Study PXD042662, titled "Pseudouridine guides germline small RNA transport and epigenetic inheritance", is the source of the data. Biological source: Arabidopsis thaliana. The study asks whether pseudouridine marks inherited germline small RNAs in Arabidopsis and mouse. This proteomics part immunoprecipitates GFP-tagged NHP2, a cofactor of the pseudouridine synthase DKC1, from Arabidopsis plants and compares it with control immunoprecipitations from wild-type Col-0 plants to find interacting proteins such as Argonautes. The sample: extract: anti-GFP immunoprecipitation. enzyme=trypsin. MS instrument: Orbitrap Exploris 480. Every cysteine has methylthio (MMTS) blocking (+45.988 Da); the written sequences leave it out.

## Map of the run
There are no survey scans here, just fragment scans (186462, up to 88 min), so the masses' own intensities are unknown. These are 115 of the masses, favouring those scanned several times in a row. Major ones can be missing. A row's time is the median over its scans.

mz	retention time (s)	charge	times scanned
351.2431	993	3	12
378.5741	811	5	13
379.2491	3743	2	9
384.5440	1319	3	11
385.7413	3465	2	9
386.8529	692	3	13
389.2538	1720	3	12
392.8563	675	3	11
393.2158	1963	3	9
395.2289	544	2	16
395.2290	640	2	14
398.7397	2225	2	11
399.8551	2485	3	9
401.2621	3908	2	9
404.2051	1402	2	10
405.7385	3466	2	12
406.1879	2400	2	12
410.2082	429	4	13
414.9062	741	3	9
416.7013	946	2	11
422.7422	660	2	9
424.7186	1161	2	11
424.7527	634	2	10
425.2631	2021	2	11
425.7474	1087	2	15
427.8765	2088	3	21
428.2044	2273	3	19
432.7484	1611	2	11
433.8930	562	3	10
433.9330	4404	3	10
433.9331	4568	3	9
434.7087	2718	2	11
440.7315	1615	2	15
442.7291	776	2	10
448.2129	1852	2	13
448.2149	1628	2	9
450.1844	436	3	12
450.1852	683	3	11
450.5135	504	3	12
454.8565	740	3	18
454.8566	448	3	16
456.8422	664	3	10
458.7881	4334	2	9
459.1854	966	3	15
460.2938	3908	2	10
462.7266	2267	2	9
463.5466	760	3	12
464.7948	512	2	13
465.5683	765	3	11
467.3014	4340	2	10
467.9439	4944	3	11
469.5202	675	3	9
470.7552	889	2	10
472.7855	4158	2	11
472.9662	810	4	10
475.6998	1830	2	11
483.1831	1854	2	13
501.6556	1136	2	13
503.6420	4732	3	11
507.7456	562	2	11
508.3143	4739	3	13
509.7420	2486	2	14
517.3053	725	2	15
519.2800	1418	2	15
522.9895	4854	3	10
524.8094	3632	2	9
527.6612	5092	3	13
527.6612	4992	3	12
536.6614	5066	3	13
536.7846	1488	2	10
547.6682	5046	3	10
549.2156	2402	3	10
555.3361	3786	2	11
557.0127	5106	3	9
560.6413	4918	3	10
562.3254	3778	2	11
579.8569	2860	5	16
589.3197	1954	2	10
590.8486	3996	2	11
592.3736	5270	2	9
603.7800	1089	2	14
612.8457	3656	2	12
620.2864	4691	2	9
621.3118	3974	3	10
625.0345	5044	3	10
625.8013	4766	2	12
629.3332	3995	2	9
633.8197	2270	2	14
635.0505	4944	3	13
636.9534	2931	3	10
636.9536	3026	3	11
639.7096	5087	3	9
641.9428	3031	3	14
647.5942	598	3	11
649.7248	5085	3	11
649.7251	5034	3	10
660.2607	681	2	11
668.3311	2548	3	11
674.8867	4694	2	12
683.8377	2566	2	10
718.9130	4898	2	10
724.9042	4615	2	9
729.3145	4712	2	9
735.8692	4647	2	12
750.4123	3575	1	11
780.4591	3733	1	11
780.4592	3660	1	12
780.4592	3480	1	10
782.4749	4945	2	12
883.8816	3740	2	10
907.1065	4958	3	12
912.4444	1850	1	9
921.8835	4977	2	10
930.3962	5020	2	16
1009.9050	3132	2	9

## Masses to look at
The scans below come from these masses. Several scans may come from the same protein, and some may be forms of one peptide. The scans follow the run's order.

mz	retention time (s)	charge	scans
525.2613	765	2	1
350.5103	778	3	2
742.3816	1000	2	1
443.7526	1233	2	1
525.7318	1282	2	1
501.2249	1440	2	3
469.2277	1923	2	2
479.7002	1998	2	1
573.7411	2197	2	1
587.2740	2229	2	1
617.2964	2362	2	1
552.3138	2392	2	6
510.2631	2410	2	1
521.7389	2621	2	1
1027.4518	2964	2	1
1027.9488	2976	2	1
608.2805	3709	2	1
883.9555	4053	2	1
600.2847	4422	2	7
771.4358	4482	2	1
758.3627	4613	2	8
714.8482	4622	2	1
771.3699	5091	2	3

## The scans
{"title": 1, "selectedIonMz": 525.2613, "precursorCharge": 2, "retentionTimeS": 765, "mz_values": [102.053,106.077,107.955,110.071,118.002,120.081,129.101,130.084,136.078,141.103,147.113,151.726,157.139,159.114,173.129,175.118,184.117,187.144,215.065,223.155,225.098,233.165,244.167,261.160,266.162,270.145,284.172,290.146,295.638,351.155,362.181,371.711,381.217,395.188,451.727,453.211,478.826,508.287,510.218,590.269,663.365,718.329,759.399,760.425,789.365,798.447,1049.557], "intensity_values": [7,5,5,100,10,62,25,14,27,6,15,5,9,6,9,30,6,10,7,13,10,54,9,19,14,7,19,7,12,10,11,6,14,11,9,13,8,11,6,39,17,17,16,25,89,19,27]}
Interpretation: FLAQHYDR [0.99]
Protein: N-terminal acetyltransferase A complex auxiliary subunit NAA15 (NAA15, Q8VZM1)
Peak assignments:
110.07	immonium H
789.37	y6
120.08	immonium F
233.17	a2
590.27	y4
175.12	y1
136.08	immonium Y
261.16	b2
718.33	y5
453.21	y3
295.64	y4^2
395.19	y6^2
351.16	y5-17^2
451.73	y7^2
290.15	y2

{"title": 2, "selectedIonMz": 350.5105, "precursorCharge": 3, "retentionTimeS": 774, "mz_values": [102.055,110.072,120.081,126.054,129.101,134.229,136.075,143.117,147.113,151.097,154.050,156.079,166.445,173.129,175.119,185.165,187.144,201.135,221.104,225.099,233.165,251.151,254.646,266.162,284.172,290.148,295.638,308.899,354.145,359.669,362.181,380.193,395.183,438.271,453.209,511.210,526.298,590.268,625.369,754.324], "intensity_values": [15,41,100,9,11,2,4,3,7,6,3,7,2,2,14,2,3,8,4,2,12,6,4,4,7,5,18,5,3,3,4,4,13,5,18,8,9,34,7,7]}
Same neutral mass as scan 1, in a different charge state and at about the same time. Shared peaks include that scan's y1, y2, y3, y4, y4^2 and y6^2.
Interpretation: FLAQHYDR [0.99]
Protein: N-terminal acetyltransferase A complex auxiliary subunit NAA15 (NAA15, Q8VZM1)
Peak assignments:
120.08	immonium F
110.07	immonium H
590.27	y4
453.21	y3
295.64	y4^2
175.12	y1
395.18	y6^2
233.17	a2
290.15	y2
136.08	immonium Y
359.67	y5^2

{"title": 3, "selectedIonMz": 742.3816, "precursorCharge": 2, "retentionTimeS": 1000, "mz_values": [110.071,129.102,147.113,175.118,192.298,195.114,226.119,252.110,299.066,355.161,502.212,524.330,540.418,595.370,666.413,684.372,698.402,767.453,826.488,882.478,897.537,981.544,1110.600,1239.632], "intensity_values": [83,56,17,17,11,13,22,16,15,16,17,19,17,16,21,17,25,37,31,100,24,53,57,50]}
Interpretation: DKEEVDTAAHVIR at M+1 [0.99]
Protein: Low temperature viability protein (C24_LOCUS15236, A0A5S9XJE9)
Peak assignments:
882.48	y8
110.07	immonium H
1110.60	y10
981.54	y9
1239.63	y11
767.45	y7
226.12	b2-18
666.41	y6
524.33	y4
175.12	y1
684.37	y12^2
502.21	b4
595.37	y5
355.16	b3-18

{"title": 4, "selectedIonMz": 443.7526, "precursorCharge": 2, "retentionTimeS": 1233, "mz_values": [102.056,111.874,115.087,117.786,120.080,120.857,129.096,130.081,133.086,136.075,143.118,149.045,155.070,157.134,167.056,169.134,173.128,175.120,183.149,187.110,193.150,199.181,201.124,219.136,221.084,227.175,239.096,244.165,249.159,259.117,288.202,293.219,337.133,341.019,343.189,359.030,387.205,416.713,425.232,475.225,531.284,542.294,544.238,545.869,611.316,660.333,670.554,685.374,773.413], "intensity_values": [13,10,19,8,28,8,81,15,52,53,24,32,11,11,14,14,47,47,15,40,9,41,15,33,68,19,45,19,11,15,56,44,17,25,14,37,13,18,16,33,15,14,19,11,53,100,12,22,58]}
Interpretation: ILEQDIR [0.95]
Protein: Zinc finger CCCH domain-containing protein 4 (At1g07360, Q9LNV5)
Peak assignments:
660.33	y5
773.41	y6
288.20	y2
175.12	y1
199.18	a2
227.18	b2
531.28	y4
102.06	immonium E
387.21	y6^2

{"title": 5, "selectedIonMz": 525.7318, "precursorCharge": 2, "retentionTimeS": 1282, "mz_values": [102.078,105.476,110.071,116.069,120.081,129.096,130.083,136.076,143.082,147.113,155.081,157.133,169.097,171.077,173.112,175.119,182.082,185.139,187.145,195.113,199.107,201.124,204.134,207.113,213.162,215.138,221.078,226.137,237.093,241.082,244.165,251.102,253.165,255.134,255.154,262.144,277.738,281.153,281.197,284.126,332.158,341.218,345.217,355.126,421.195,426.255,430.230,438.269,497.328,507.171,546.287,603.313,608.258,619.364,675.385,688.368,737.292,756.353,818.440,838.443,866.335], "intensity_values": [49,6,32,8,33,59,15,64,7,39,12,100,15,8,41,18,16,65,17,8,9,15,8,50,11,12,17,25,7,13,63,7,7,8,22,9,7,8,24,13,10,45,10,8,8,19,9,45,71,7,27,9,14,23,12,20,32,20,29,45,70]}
Interpretation: ALEENCTPK [0.99]
Protein: Methionine--tRNA ligase, cytoplasmic (At4g13780, Q9SVN5)
Peak assignments:
157.13	a2
866.34	y7
244.17	y2
147.11	y1
737.29	y6
608.26	y5
345.22	y3

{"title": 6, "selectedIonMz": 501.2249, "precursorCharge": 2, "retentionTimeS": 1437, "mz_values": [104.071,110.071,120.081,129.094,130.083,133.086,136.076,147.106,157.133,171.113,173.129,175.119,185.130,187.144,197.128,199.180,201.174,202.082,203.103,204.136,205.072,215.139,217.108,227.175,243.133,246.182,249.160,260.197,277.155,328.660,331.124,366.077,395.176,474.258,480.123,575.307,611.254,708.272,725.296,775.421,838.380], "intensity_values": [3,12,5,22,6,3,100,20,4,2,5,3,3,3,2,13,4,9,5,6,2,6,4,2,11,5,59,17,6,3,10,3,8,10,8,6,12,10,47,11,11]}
Interpretation: YINSECVK [0.99]
Protein: N-terminal acetyltransferase A complex auxiliary subunit NAA15 (NAA15, Q8VZM1)
Peak assignments:
136.08	immonium Y
249.16	a2
725.30	y6
611.25	y5
838.38	y7
708.27	y6-17
331.12	int. NSE
202.08	int. NS
395.18	y3
480.12	int. NSEC
277.16	b2
246.18	y2
366.08	int. SEC

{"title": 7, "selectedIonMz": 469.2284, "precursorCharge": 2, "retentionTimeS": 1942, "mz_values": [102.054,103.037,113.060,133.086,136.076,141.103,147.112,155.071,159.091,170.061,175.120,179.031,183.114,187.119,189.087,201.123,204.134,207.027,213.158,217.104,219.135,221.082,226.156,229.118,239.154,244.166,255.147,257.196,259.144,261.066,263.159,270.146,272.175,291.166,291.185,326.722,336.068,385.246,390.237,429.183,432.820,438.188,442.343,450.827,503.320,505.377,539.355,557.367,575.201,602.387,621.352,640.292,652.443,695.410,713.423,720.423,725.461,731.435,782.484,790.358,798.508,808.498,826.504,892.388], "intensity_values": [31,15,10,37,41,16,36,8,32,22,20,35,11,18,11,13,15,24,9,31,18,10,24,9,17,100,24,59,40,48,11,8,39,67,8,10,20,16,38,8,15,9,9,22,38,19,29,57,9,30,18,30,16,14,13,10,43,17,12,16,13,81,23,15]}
Interpretation: GCEVIVSGK [0.99]
Protein: Small ribosomal subunit protein uS3z (RPS3A, Q9SIP7) (or a close relative)
Peak assignments:
291.17	y3
503.32	y5
390.24	y4
147.11	y1
179.03	a2
102.05	immonium E
602.39	y6
207.03	b2
336.07	b3
731.44	y7
204.13	y2
713.42	y7-18

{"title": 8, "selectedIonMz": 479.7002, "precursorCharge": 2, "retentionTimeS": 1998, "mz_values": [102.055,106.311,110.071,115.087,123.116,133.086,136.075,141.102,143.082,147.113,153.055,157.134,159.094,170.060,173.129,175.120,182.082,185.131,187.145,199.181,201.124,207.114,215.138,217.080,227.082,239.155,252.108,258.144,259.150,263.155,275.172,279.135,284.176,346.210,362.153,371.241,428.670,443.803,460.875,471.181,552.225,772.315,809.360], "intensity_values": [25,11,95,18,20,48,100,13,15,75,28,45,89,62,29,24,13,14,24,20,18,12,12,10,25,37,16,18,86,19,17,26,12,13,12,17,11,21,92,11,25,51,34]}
Interpretation: WGYGCAQK [0.99]
Protein: Trypsin (P00761, Sus scrofa), a common contaminant
Peak assignments:
136.08	immonium Y
159.09	immonium W
147.11	y1
772.32	y7
552.23	y5
258.14	y2-17
275.17	y2
346.21	y3

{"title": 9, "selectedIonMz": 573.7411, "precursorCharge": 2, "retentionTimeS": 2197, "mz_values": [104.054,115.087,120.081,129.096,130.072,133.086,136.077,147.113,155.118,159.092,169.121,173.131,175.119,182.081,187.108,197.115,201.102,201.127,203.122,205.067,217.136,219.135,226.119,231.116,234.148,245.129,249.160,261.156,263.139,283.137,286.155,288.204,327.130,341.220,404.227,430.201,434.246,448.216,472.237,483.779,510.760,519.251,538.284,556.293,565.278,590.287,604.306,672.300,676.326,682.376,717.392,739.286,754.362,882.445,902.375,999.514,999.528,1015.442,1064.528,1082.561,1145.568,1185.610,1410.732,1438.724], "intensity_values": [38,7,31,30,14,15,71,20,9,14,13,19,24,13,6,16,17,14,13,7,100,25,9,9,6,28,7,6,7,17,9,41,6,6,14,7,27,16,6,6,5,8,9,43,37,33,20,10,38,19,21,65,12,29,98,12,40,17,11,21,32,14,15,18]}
Interpretation: MLYCGETQR [0.99]
Protein: Low temperature viability protein (C24_LOCUS15236, A0A5S9XJE9)
Peak assignments:
217.14	a2
136.08	immonium Y
739.29	y6
104.05	immonium M
590.29	y5
245.13	b2
175.12	y1
1015.44	y8
404.23	y3
286.16	y2-17

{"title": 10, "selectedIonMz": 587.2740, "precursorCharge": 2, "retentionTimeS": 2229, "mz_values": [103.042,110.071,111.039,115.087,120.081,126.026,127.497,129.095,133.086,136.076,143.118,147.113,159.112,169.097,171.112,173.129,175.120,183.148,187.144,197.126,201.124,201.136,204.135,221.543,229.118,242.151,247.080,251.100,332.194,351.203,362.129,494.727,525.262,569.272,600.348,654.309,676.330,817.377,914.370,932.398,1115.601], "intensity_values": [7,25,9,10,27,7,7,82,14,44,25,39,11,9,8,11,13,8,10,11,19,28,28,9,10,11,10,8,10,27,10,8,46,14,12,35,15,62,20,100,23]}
Interpretation: AGLDYESSFGK [0.99]
Protein: Zinc finger CCCH domain-containing protein 4 (At1g07360, Q9LNV5) (or a close relative)
Peak assignments:
932.40	y8
817.38	y7
525.26	y5
136.08	immonium Y
147.11	y1
654.31	y6
204.14	y2
351.20	y3
120.08	immonium F
143.12	int. GL-28
201.12	int. LD-28
242.15	b3
229.12	int. LD
171.11	int. GL

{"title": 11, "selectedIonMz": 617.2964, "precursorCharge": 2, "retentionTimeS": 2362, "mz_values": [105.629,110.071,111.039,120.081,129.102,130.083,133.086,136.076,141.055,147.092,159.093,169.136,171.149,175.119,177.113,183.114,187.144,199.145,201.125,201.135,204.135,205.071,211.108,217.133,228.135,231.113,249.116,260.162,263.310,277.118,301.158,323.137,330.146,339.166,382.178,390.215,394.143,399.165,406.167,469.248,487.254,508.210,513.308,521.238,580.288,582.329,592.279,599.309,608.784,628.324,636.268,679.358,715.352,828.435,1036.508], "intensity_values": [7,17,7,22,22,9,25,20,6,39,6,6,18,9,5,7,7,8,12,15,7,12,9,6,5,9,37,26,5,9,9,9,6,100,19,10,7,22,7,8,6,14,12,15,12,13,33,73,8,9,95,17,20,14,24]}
Interpretation: EFELSHTWGK [0.90]
Protein: Histone deacetylase HDT1 (HDT1, Q9FVE6)
Peak assignments:
129.10	y1-18
120.08	immonium F
715.35	y6
110.07	immonium H
828.44	y7
390.22	y3
628.32	y5
277.12	b2
608.78	p-17^2
204.14	y2
406.17	b3
159.09	immonium W

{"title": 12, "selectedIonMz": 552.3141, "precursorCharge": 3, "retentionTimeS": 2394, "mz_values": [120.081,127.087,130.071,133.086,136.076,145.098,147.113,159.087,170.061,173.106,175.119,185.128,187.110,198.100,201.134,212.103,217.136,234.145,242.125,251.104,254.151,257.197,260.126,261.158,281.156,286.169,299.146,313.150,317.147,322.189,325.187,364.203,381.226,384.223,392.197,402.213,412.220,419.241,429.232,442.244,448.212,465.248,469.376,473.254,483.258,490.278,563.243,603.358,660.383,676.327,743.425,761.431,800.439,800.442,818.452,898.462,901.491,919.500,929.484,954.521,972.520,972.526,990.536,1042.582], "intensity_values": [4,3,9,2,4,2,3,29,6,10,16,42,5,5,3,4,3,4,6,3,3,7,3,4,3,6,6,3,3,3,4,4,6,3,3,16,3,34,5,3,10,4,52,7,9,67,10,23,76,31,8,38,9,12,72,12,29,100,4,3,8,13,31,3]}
Interpretation: VPIIM[+15.9949]IGPGTGLAPFR [0.98]
Protein: NADPH--cytochrome P450 reductase 2 (ATR2, Q9SUM3)
Peak assignments:
660.38	y6
818.45	y8
490.28	y4
185.13	int. LA
761.43	y7
419.24	y3
603.36	y5
175.12	y1
402.21	y3-17
972.53	y10
800.44	y8-18
743.43	y7-18
473.25	y4-17
212.10	int. GPG
120.08	immonium F
325.19	int. IGPG
313.15	int. GPGT
954.52	y10-18
322.19	y2

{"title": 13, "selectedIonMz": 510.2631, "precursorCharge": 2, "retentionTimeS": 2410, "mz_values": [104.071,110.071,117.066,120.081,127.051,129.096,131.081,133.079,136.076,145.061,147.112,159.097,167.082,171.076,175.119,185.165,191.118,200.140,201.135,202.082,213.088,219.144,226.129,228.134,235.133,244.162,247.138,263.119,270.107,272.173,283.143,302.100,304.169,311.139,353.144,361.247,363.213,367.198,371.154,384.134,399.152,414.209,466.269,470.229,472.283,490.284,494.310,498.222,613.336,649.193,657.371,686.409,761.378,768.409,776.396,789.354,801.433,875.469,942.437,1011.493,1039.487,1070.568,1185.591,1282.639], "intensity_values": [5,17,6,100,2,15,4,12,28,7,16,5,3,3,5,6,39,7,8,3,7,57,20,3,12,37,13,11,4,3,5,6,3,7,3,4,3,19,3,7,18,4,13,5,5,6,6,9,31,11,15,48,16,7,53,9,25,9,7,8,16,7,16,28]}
Interpretation: GSVYFVGYK [0.99]
Protein: Histone deacetylase HDT1 (HDT1, Q9FVE6)
Peak assignments:
120.08	immonium F
776.40	y6
613.34	y5
136.08	immonium Y
367.20	y3
147.11	y1
466.27	y4
875.47	y7
145.06	b2
117.07	a2
304.17	int. FVG
127.05	b2-18

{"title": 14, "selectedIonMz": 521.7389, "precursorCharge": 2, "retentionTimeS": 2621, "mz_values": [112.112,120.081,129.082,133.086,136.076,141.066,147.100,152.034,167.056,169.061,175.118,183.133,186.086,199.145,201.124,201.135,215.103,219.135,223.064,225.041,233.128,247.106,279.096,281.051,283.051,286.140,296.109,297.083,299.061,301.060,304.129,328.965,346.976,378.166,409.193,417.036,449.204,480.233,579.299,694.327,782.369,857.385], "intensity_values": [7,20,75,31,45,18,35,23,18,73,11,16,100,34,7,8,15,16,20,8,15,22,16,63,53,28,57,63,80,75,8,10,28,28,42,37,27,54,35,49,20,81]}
Interpretation: GQYDVALCK [0.99]
Protein: N-terminal acetyltransferase A complex auxiliary subunit NAA15 (NAA15, Q8VZM1)
Peak assignments:
186.09	b2
857.39	y7
169.06	b2-17
296.11	y2
480.23	y4
694.33	y6
136.08	immonium Y
409.19	y3
579.30	y5
378.17	int. YDV
286.14	int. DVA
449.20	int. YDVA

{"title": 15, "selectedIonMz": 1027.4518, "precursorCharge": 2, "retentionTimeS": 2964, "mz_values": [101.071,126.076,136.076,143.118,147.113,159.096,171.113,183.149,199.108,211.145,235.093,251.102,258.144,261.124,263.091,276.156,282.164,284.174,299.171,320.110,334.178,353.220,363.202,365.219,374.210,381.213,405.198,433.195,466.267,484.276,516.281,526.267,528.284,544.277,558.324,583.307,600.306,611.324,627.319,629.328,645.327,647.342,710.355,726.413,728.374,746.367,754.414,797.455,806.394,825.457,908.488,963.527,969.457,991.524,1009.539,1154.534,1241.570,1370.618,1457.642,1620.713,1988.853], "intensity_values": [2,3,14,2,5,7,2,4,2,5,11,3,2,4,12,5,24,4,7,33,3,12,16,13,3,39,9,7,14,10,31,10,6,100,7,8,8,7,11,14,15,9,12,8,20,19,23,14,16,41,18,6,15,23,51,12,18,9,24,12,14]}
Interpretation: CLGLYSESGQYSSDQIEK at M+1 [0.99]
Protein: N-terminal acetyltransferase A complex auxiliary subunit NAA15 (NAA15, Q8VZM1)
Peak assignments:
320.11	b3
1457.64	y13
1241.57	y11
806.39	y7
969.46	y8
136.08	immonium Y
1620.71	y14
263.09	b2
1154.53	y10
235.09	a2
405.20	a4
1370.62	y12
433.20	b4
147.11	y1
276.16	y2
334.18	int. GLY
258.14	y2-18
101.07	immonium Q

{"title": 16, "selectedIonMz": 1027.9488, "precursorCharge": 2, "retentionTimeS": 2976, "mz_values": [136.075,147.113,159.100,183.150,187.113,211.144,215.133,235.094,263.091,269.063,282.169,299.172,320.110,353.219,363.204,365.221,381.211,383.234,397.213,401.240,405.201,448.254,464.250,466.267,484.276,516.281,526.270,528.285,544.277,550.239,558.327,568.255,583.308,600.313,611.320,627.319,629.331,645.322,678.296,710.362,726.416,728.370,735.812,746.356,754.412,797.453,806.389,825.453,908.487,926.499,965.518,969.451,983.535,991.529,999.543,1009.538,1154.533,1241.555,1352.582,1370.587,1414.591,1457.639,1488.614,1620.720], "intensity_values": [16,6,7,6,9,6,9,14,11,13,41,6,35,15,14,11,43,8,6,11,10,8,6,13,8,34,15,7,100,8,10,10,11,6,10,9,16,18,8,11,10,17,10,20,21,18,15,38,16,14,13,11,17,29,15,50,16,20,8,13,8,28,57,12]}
Interpretation: CLGLYSESGQYSSDQIEK at M+2 [0.99]
Protein: N-terminal acetyltransferase A complex auxiliary subunit NAA15 (NAA15, Q8VZM1)
Peak assignments:
320.11	b3
1457.64	y13
1241.56	y11
1154.53	y10
136.08	immonium Y
806.39	y7
235.09	a2
969.45	y8
263.09	b2
147.11	y1

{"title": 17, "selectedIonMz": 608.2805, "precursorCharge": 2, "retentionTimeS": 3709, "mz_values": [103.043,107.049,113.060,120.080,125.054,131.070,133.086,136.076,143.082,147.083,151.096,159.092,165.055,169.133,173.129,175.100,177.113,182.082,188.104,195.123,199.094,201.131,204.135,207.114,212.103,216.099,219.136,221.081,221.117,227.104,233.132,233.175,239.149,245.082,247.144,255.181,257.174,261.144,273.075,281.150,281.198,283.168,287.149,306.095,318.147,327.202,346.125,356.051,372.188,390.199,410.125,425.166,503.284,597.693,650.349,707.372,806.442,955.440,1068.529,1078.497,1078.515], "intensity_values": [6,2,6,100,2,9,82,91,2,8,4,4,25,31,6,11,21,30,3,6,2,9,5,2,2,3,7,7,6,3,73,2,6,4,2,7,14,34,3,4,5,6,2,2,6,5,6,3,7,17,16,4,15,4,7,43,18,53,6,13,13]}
Interpretation: M[+15.9949]ICVGFLEGGK [0.99]
Protein: Trypsin (P00761, Sus scrofa), a common contaminant
Peak assignments:
120.08	immonium F
233.13	a2
955.44	y9
707.37	y7
806.44	y8
390.20	y4
410.13	b3
503.28	y5
650.35	y6
372.19	y4-18
1068.53	y10
346.13	b3-64
204.14	y2
306.10	int. CVG

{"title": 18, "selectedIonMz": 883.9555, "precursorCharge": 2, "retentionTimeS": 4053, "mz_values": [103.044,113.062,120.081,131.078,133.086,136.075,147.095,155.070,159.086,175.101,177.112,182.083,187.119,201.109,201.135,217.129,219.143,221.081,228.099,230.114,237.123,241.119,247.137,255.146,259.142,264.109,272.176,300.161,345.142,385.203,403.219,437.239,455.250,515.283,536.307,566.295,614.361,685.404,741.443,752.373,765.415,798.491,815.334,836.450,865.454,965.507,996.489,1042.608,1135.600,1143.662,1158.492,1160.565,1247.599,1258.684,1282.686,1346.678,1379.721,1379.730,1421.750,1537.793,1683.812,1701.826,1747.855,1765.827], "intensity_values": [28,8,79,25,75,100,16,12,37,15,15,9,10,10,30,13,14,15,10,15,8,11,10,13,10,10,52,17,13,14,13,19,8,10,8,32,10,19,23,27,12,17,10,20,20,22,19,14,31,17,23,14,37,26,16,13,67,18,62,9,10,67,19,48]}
Interpretation: QTSAPFGLEAGTAFELK [0.99]
Protein: Jacalin-related lectin 33 (JAL33, O04311)
Peak assignments:
120.08	immonium F
1379.72	y13
1135.60	y11
836.45	y8
230.11	b2
1160.57	b12
765.42	y7
1537.79	y15
536.31	y4

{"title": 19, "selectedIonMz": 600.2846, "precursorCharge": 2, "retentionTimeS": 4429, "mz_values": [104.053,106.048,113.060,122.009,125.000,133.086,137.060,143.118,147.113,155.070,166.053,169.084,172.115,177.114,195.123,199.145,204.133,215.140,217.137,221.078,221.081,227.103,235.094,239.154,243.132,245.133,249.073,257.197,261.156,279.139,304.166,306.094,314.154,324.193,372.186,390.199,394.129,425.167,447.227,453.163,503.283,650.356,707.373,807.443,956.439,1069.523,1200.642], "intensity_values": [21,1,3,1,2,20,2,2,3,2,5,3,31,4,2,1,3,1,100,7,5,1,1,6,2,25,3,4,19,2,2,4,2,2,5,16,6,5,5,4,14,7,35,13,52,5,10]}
Relative to scan 17, this peptide measures about 15.99 Da lighter. The peaks in common include scan 17's y2, y4, y5, y6 and y7. Moved by the same mass: that scan's b3 to 394.13.
Interpretation: MICVGFLEGGK [0.99]
Protein: Trypsin (P00761, Sus scrofa), a common contaminant
Peak assignments:
217.14	a2
707.37	y7
245.13	b2
104.05	immonium M
261.16	y3
390.20	y4
503.28	y5
221.08	int. CV-28
650.36	y6
394.13	b3
372.19	y4-18
447.23	int. GFLE
306.09	int. CVG
453.16	int. CVGF
204.13	y2
147.11	y1
249.07	int. CV
304.17	int. VGF

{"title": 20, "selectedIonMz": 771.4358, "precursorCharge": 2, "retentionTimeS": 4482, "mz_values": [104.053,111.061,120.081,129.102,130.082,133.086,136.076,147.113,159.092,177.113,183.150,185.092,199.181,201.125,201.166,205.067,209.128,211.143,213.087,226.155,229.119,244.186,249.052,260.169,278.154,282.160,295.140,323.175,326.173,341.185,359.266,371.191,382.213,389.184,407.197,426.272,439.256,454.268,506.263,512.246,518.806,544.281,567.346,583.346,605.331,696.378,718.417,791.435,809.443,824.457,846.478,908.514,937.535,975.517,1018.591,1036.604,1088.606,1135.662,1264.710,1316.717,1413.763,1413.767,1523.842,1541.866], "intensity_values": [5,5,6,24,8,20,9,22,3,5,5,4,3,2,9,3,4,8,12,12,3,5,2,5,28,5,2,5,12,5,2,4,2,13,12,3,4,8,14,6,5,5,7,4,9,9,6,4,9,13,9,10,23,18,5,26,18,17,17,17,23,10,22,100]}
Interpretation: KPDILEQLVVEMK [0.99]
Protein: N-terminal acetyltransferase A complex auxiliary subunit NAA15 (NAA15, Q8VZM1)
Peak assignments:
1541.87	p
278.15	y2
1036.60	b9
129.10	y1-18
937.54	b8
147.11	y1
975.52	y8
1088.61	y9
1316.72	y11
1264.71	b11
1135.66	b10
506.26	y4
824.46	b7
389.18	y3-18
326.17	int. PDI
213.09	int. PD
226.16	b2
407.20	y3
1413.77	y12
605.33	y5
846.48	y7
454.27	b4
567.35	b5
718.42	y6
104.05	immonium M
323.18	b3-18
1018.59	b9-18
518.81	b9^2
341.19	b3
209.13	b2-17
371.19	int. LEQ
439.26	int. PDIL
185.09	int. PD-28
229.12	int. DI
426.27	a4
201.13	int. DI-28

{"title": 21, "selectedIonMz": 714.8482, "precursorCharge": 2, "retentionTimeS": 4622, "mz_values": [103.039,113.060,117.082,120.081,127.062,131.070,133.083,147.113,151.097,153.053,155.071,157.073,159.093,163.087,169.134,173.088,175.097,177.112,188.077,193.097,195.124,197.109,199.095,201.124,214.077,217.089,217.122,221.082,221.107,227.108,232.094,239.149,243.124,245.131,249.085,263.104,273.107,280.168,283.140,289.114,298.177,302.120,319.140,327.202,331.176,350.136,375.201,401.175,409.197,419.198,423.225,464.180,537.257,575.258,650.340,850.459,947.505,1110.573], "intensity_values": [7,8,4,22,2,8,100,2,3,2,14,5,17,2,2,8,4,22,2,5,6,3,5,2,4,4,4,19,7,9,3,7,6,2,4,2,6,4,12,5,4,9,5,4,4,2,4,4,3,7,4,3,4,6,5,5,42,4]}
Interpretation: SGSSYPSLLQCLK [0.99]
Protein: Trypsin (P00761, Sus scrofa), a common contaminant
Peak assignments:
947.51	y8
650.34	y5
850.46	y7
537.26	y4
1110.57	y9
409.20	y3
464.18	b5-18
232.09	b3
147.11	y1

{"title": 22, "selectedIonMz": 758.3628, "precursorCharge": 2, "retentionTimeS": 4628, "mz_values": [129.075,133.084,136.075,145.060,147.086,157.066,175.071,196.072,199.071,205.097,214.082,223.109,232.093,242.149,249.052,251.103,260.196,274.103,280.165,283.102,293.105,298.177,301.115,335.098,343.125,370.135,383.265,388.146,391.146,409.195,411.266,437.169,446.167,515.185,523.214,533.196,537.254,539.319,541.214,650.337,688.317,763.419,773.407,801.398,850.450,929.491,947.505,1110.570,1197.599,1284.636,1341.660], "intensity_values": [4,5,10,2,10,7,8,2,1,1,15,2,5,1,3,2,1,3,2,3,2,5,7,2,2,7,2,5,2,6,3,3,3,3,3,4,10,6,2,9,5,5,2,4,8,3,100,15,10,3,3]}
Against scan 21, this peptide measures about 87.03 Da heavier. Shared peaks include that scan's y3, y4, y5, y7, y8 and y9.
Interpretation: SSGSSYPSLLQCLK [0.99]
Protein: Trypsin (P00761, Sus scrofa), a common contaminant
Peak assignments:
947.51	y8
1110.57	y9
214.08	b3-18
1197.60	y10
136.08	immonium Y
537.25	y4
650.34	y5
850.45	y7
175.07	b2
301.12	b4-18
409.20	y3
539.32	int. PSLLQ
232.09	b3
688.32	int. PSLLQC
388.15	b5-18
298.18	int. PSL
763.42	y6
1341.66	y12
929.49	y8-18
1284.64	y11
145.06	int. SG
391.15	int. LQC
280.17	int. PSL-18
223.11	int. SY-28
251.10	int. SY
260.20	y2
242.15	int. LQ

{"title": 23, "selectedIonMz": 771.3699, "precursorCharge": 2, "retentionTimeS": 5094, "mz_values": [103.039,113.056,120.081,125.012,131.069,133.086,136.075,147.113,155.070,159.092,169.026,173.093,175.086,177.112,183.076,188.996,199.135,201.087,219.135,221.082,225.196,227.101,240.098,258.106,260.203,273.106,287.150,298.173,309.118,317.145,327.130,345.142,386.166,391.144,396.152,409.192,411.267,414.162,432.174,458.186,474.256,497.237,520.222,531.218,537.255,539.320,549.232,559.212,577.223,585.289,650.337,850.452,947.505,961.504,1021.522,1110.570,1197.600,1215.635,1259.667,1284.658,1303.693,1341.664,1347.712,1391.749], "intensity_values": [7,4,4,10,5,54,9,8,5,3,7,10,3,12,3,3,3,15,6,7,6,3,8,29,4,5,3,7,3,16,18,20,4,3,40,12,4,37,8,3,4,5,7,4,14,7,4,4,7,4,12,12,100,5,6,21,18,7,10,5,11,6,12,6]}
Relative to scan 22, this peptide measures about 26.01 Da heavier. The peaks in common include scan 22's y3, y4, y5, y7, y8, y9, y10 and y12. Moved by the same mass: that scan's b2 to 201.09, b3 to 258.11.
Interpretation: [+26.0157]-SSGSSYPSLLQCLK [0.85]
Protein: Trypsin (P00761, Sus scrofa), a common contaminant
Peak assignments:
947.51	y8
414.16	b5-18
258.11	b3
1110.57	y9
345.14	b4
327.13	b4-18
1197.60	y10
317.15	a4
201.09	b2
537.26	y4
850.45	y7
650.34	y5
409.19	y3
173.09	a2
136.08	immonium Y
240.10	b3-18
147.11	y1
432.17	b5
539.32	int. PSLLQ
577.22	b6-18
520.22	y4-17
1341.66	y12
474.26	y8^2
183.08	b2-18
391.14	int. LQC

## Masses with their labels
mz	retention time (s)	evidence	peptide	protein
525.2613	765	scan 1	FLAQHYDR	NAA15
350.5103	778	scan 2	FLAQHYDR	NAA15
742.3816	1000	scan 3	DKEEVDTAAHVIR at M+1	Low temperature viability protein (A0A5S9XJE9)
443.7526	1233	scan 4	ILEQDIR	At1g07360
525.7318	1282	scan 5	ALEENCTPK	At4g13780
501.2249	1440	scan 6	YINSECVK	NAA15
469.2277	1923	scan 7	GCEVIVSGK	RPS3A (or a close relative)
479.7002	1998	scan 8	WGYGCAQK	Trypsin (P00761) of Sus scrofa, a contaminant
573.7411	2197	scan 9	MLYCGETQR	Low temperature viability protein (A0A5S9XJE9)
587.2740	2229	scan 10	AGLDYESSFGK	At1g07360 (or a close relative)
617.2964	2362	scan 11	EFELSHTWGK	HDT1
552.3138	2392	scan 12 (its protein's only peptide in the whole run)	VPIIM[+15.9949]IGPGTGLAPFR	ATR2 (rests on one peptide)
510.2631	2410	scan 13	GSVYFVGYK	HDT1
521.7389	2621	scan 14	GQYDVALCK	NAA15
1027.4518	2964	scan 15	CLGLYSESGQYSSDQIEK at M+1	NAA15
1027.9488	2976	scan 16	CLGLYSESGQYSSDQIEK at M+2	NAA15
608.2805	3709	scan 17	M[+15.9949]ICVGFLEGGK	Trypsin (P00761) of Sus scrofa, a contaminant
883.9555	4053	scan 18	QTSAPFGLEAGTAFELK	JAL33
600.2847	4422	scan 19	MICVGFLEGGK	Trypsin (P00761) of Sus scrofa, a contaminant
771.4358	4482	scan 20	KPDILEQLVVEMK	NAA15
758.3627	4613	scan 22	SSGSSYPSLLQCLK	Trypsin (P00761) of Sus scrofa, a contaminant
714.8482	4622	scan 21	SGSSYPSLLQCLK	Trypsin (P00761) of Sus scrofa, a contaminant
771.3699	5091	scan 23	[+26.0157]-SSGSSYPSLLQCLK	Trypsin (P00761) of Sus scrofa, a contaminant

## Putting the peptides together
- Scans 1, 2, 6, 14, 15, 16 and 20: 5 peptides of N-terminal acetyltransferase A complex auxiliary subunit NAA15 (NAA15, Q8VZM1). These scans cover residues 266-283, 346-358, 385-392, 394-402 and 449-456 of its 897 residues.
- Scans 3 and 9: 2 peptides of Low temperature viability protein (C24_LOCUS15236, A0A5S9XJE9). These scans cover residues 324-336 and 481-489 of its 505 residues.
- Scans 4 and 10: 2 peptides of Zinc finger CCCH domain-containing protein 4 (At1g07360, Q9LNV5). These scans cover residues 128-138 and 239-245 of its 481 residues. 1 of the peptides could also come from a close relative.
- Scans 8, 17, 19, 21, 22 and 23: 4 peptides of Trypsin (P00761, Sus scrofa), a common contaminant. These scans cover residues 134-147, 168-178 and 201-208 of its 231 residues.
- Scans 11 and 13: 2 peptides of Histone deacetylase HDT1 (HDT1, Q9FVE6). These scans cover residues 75-93 of its 245 residues.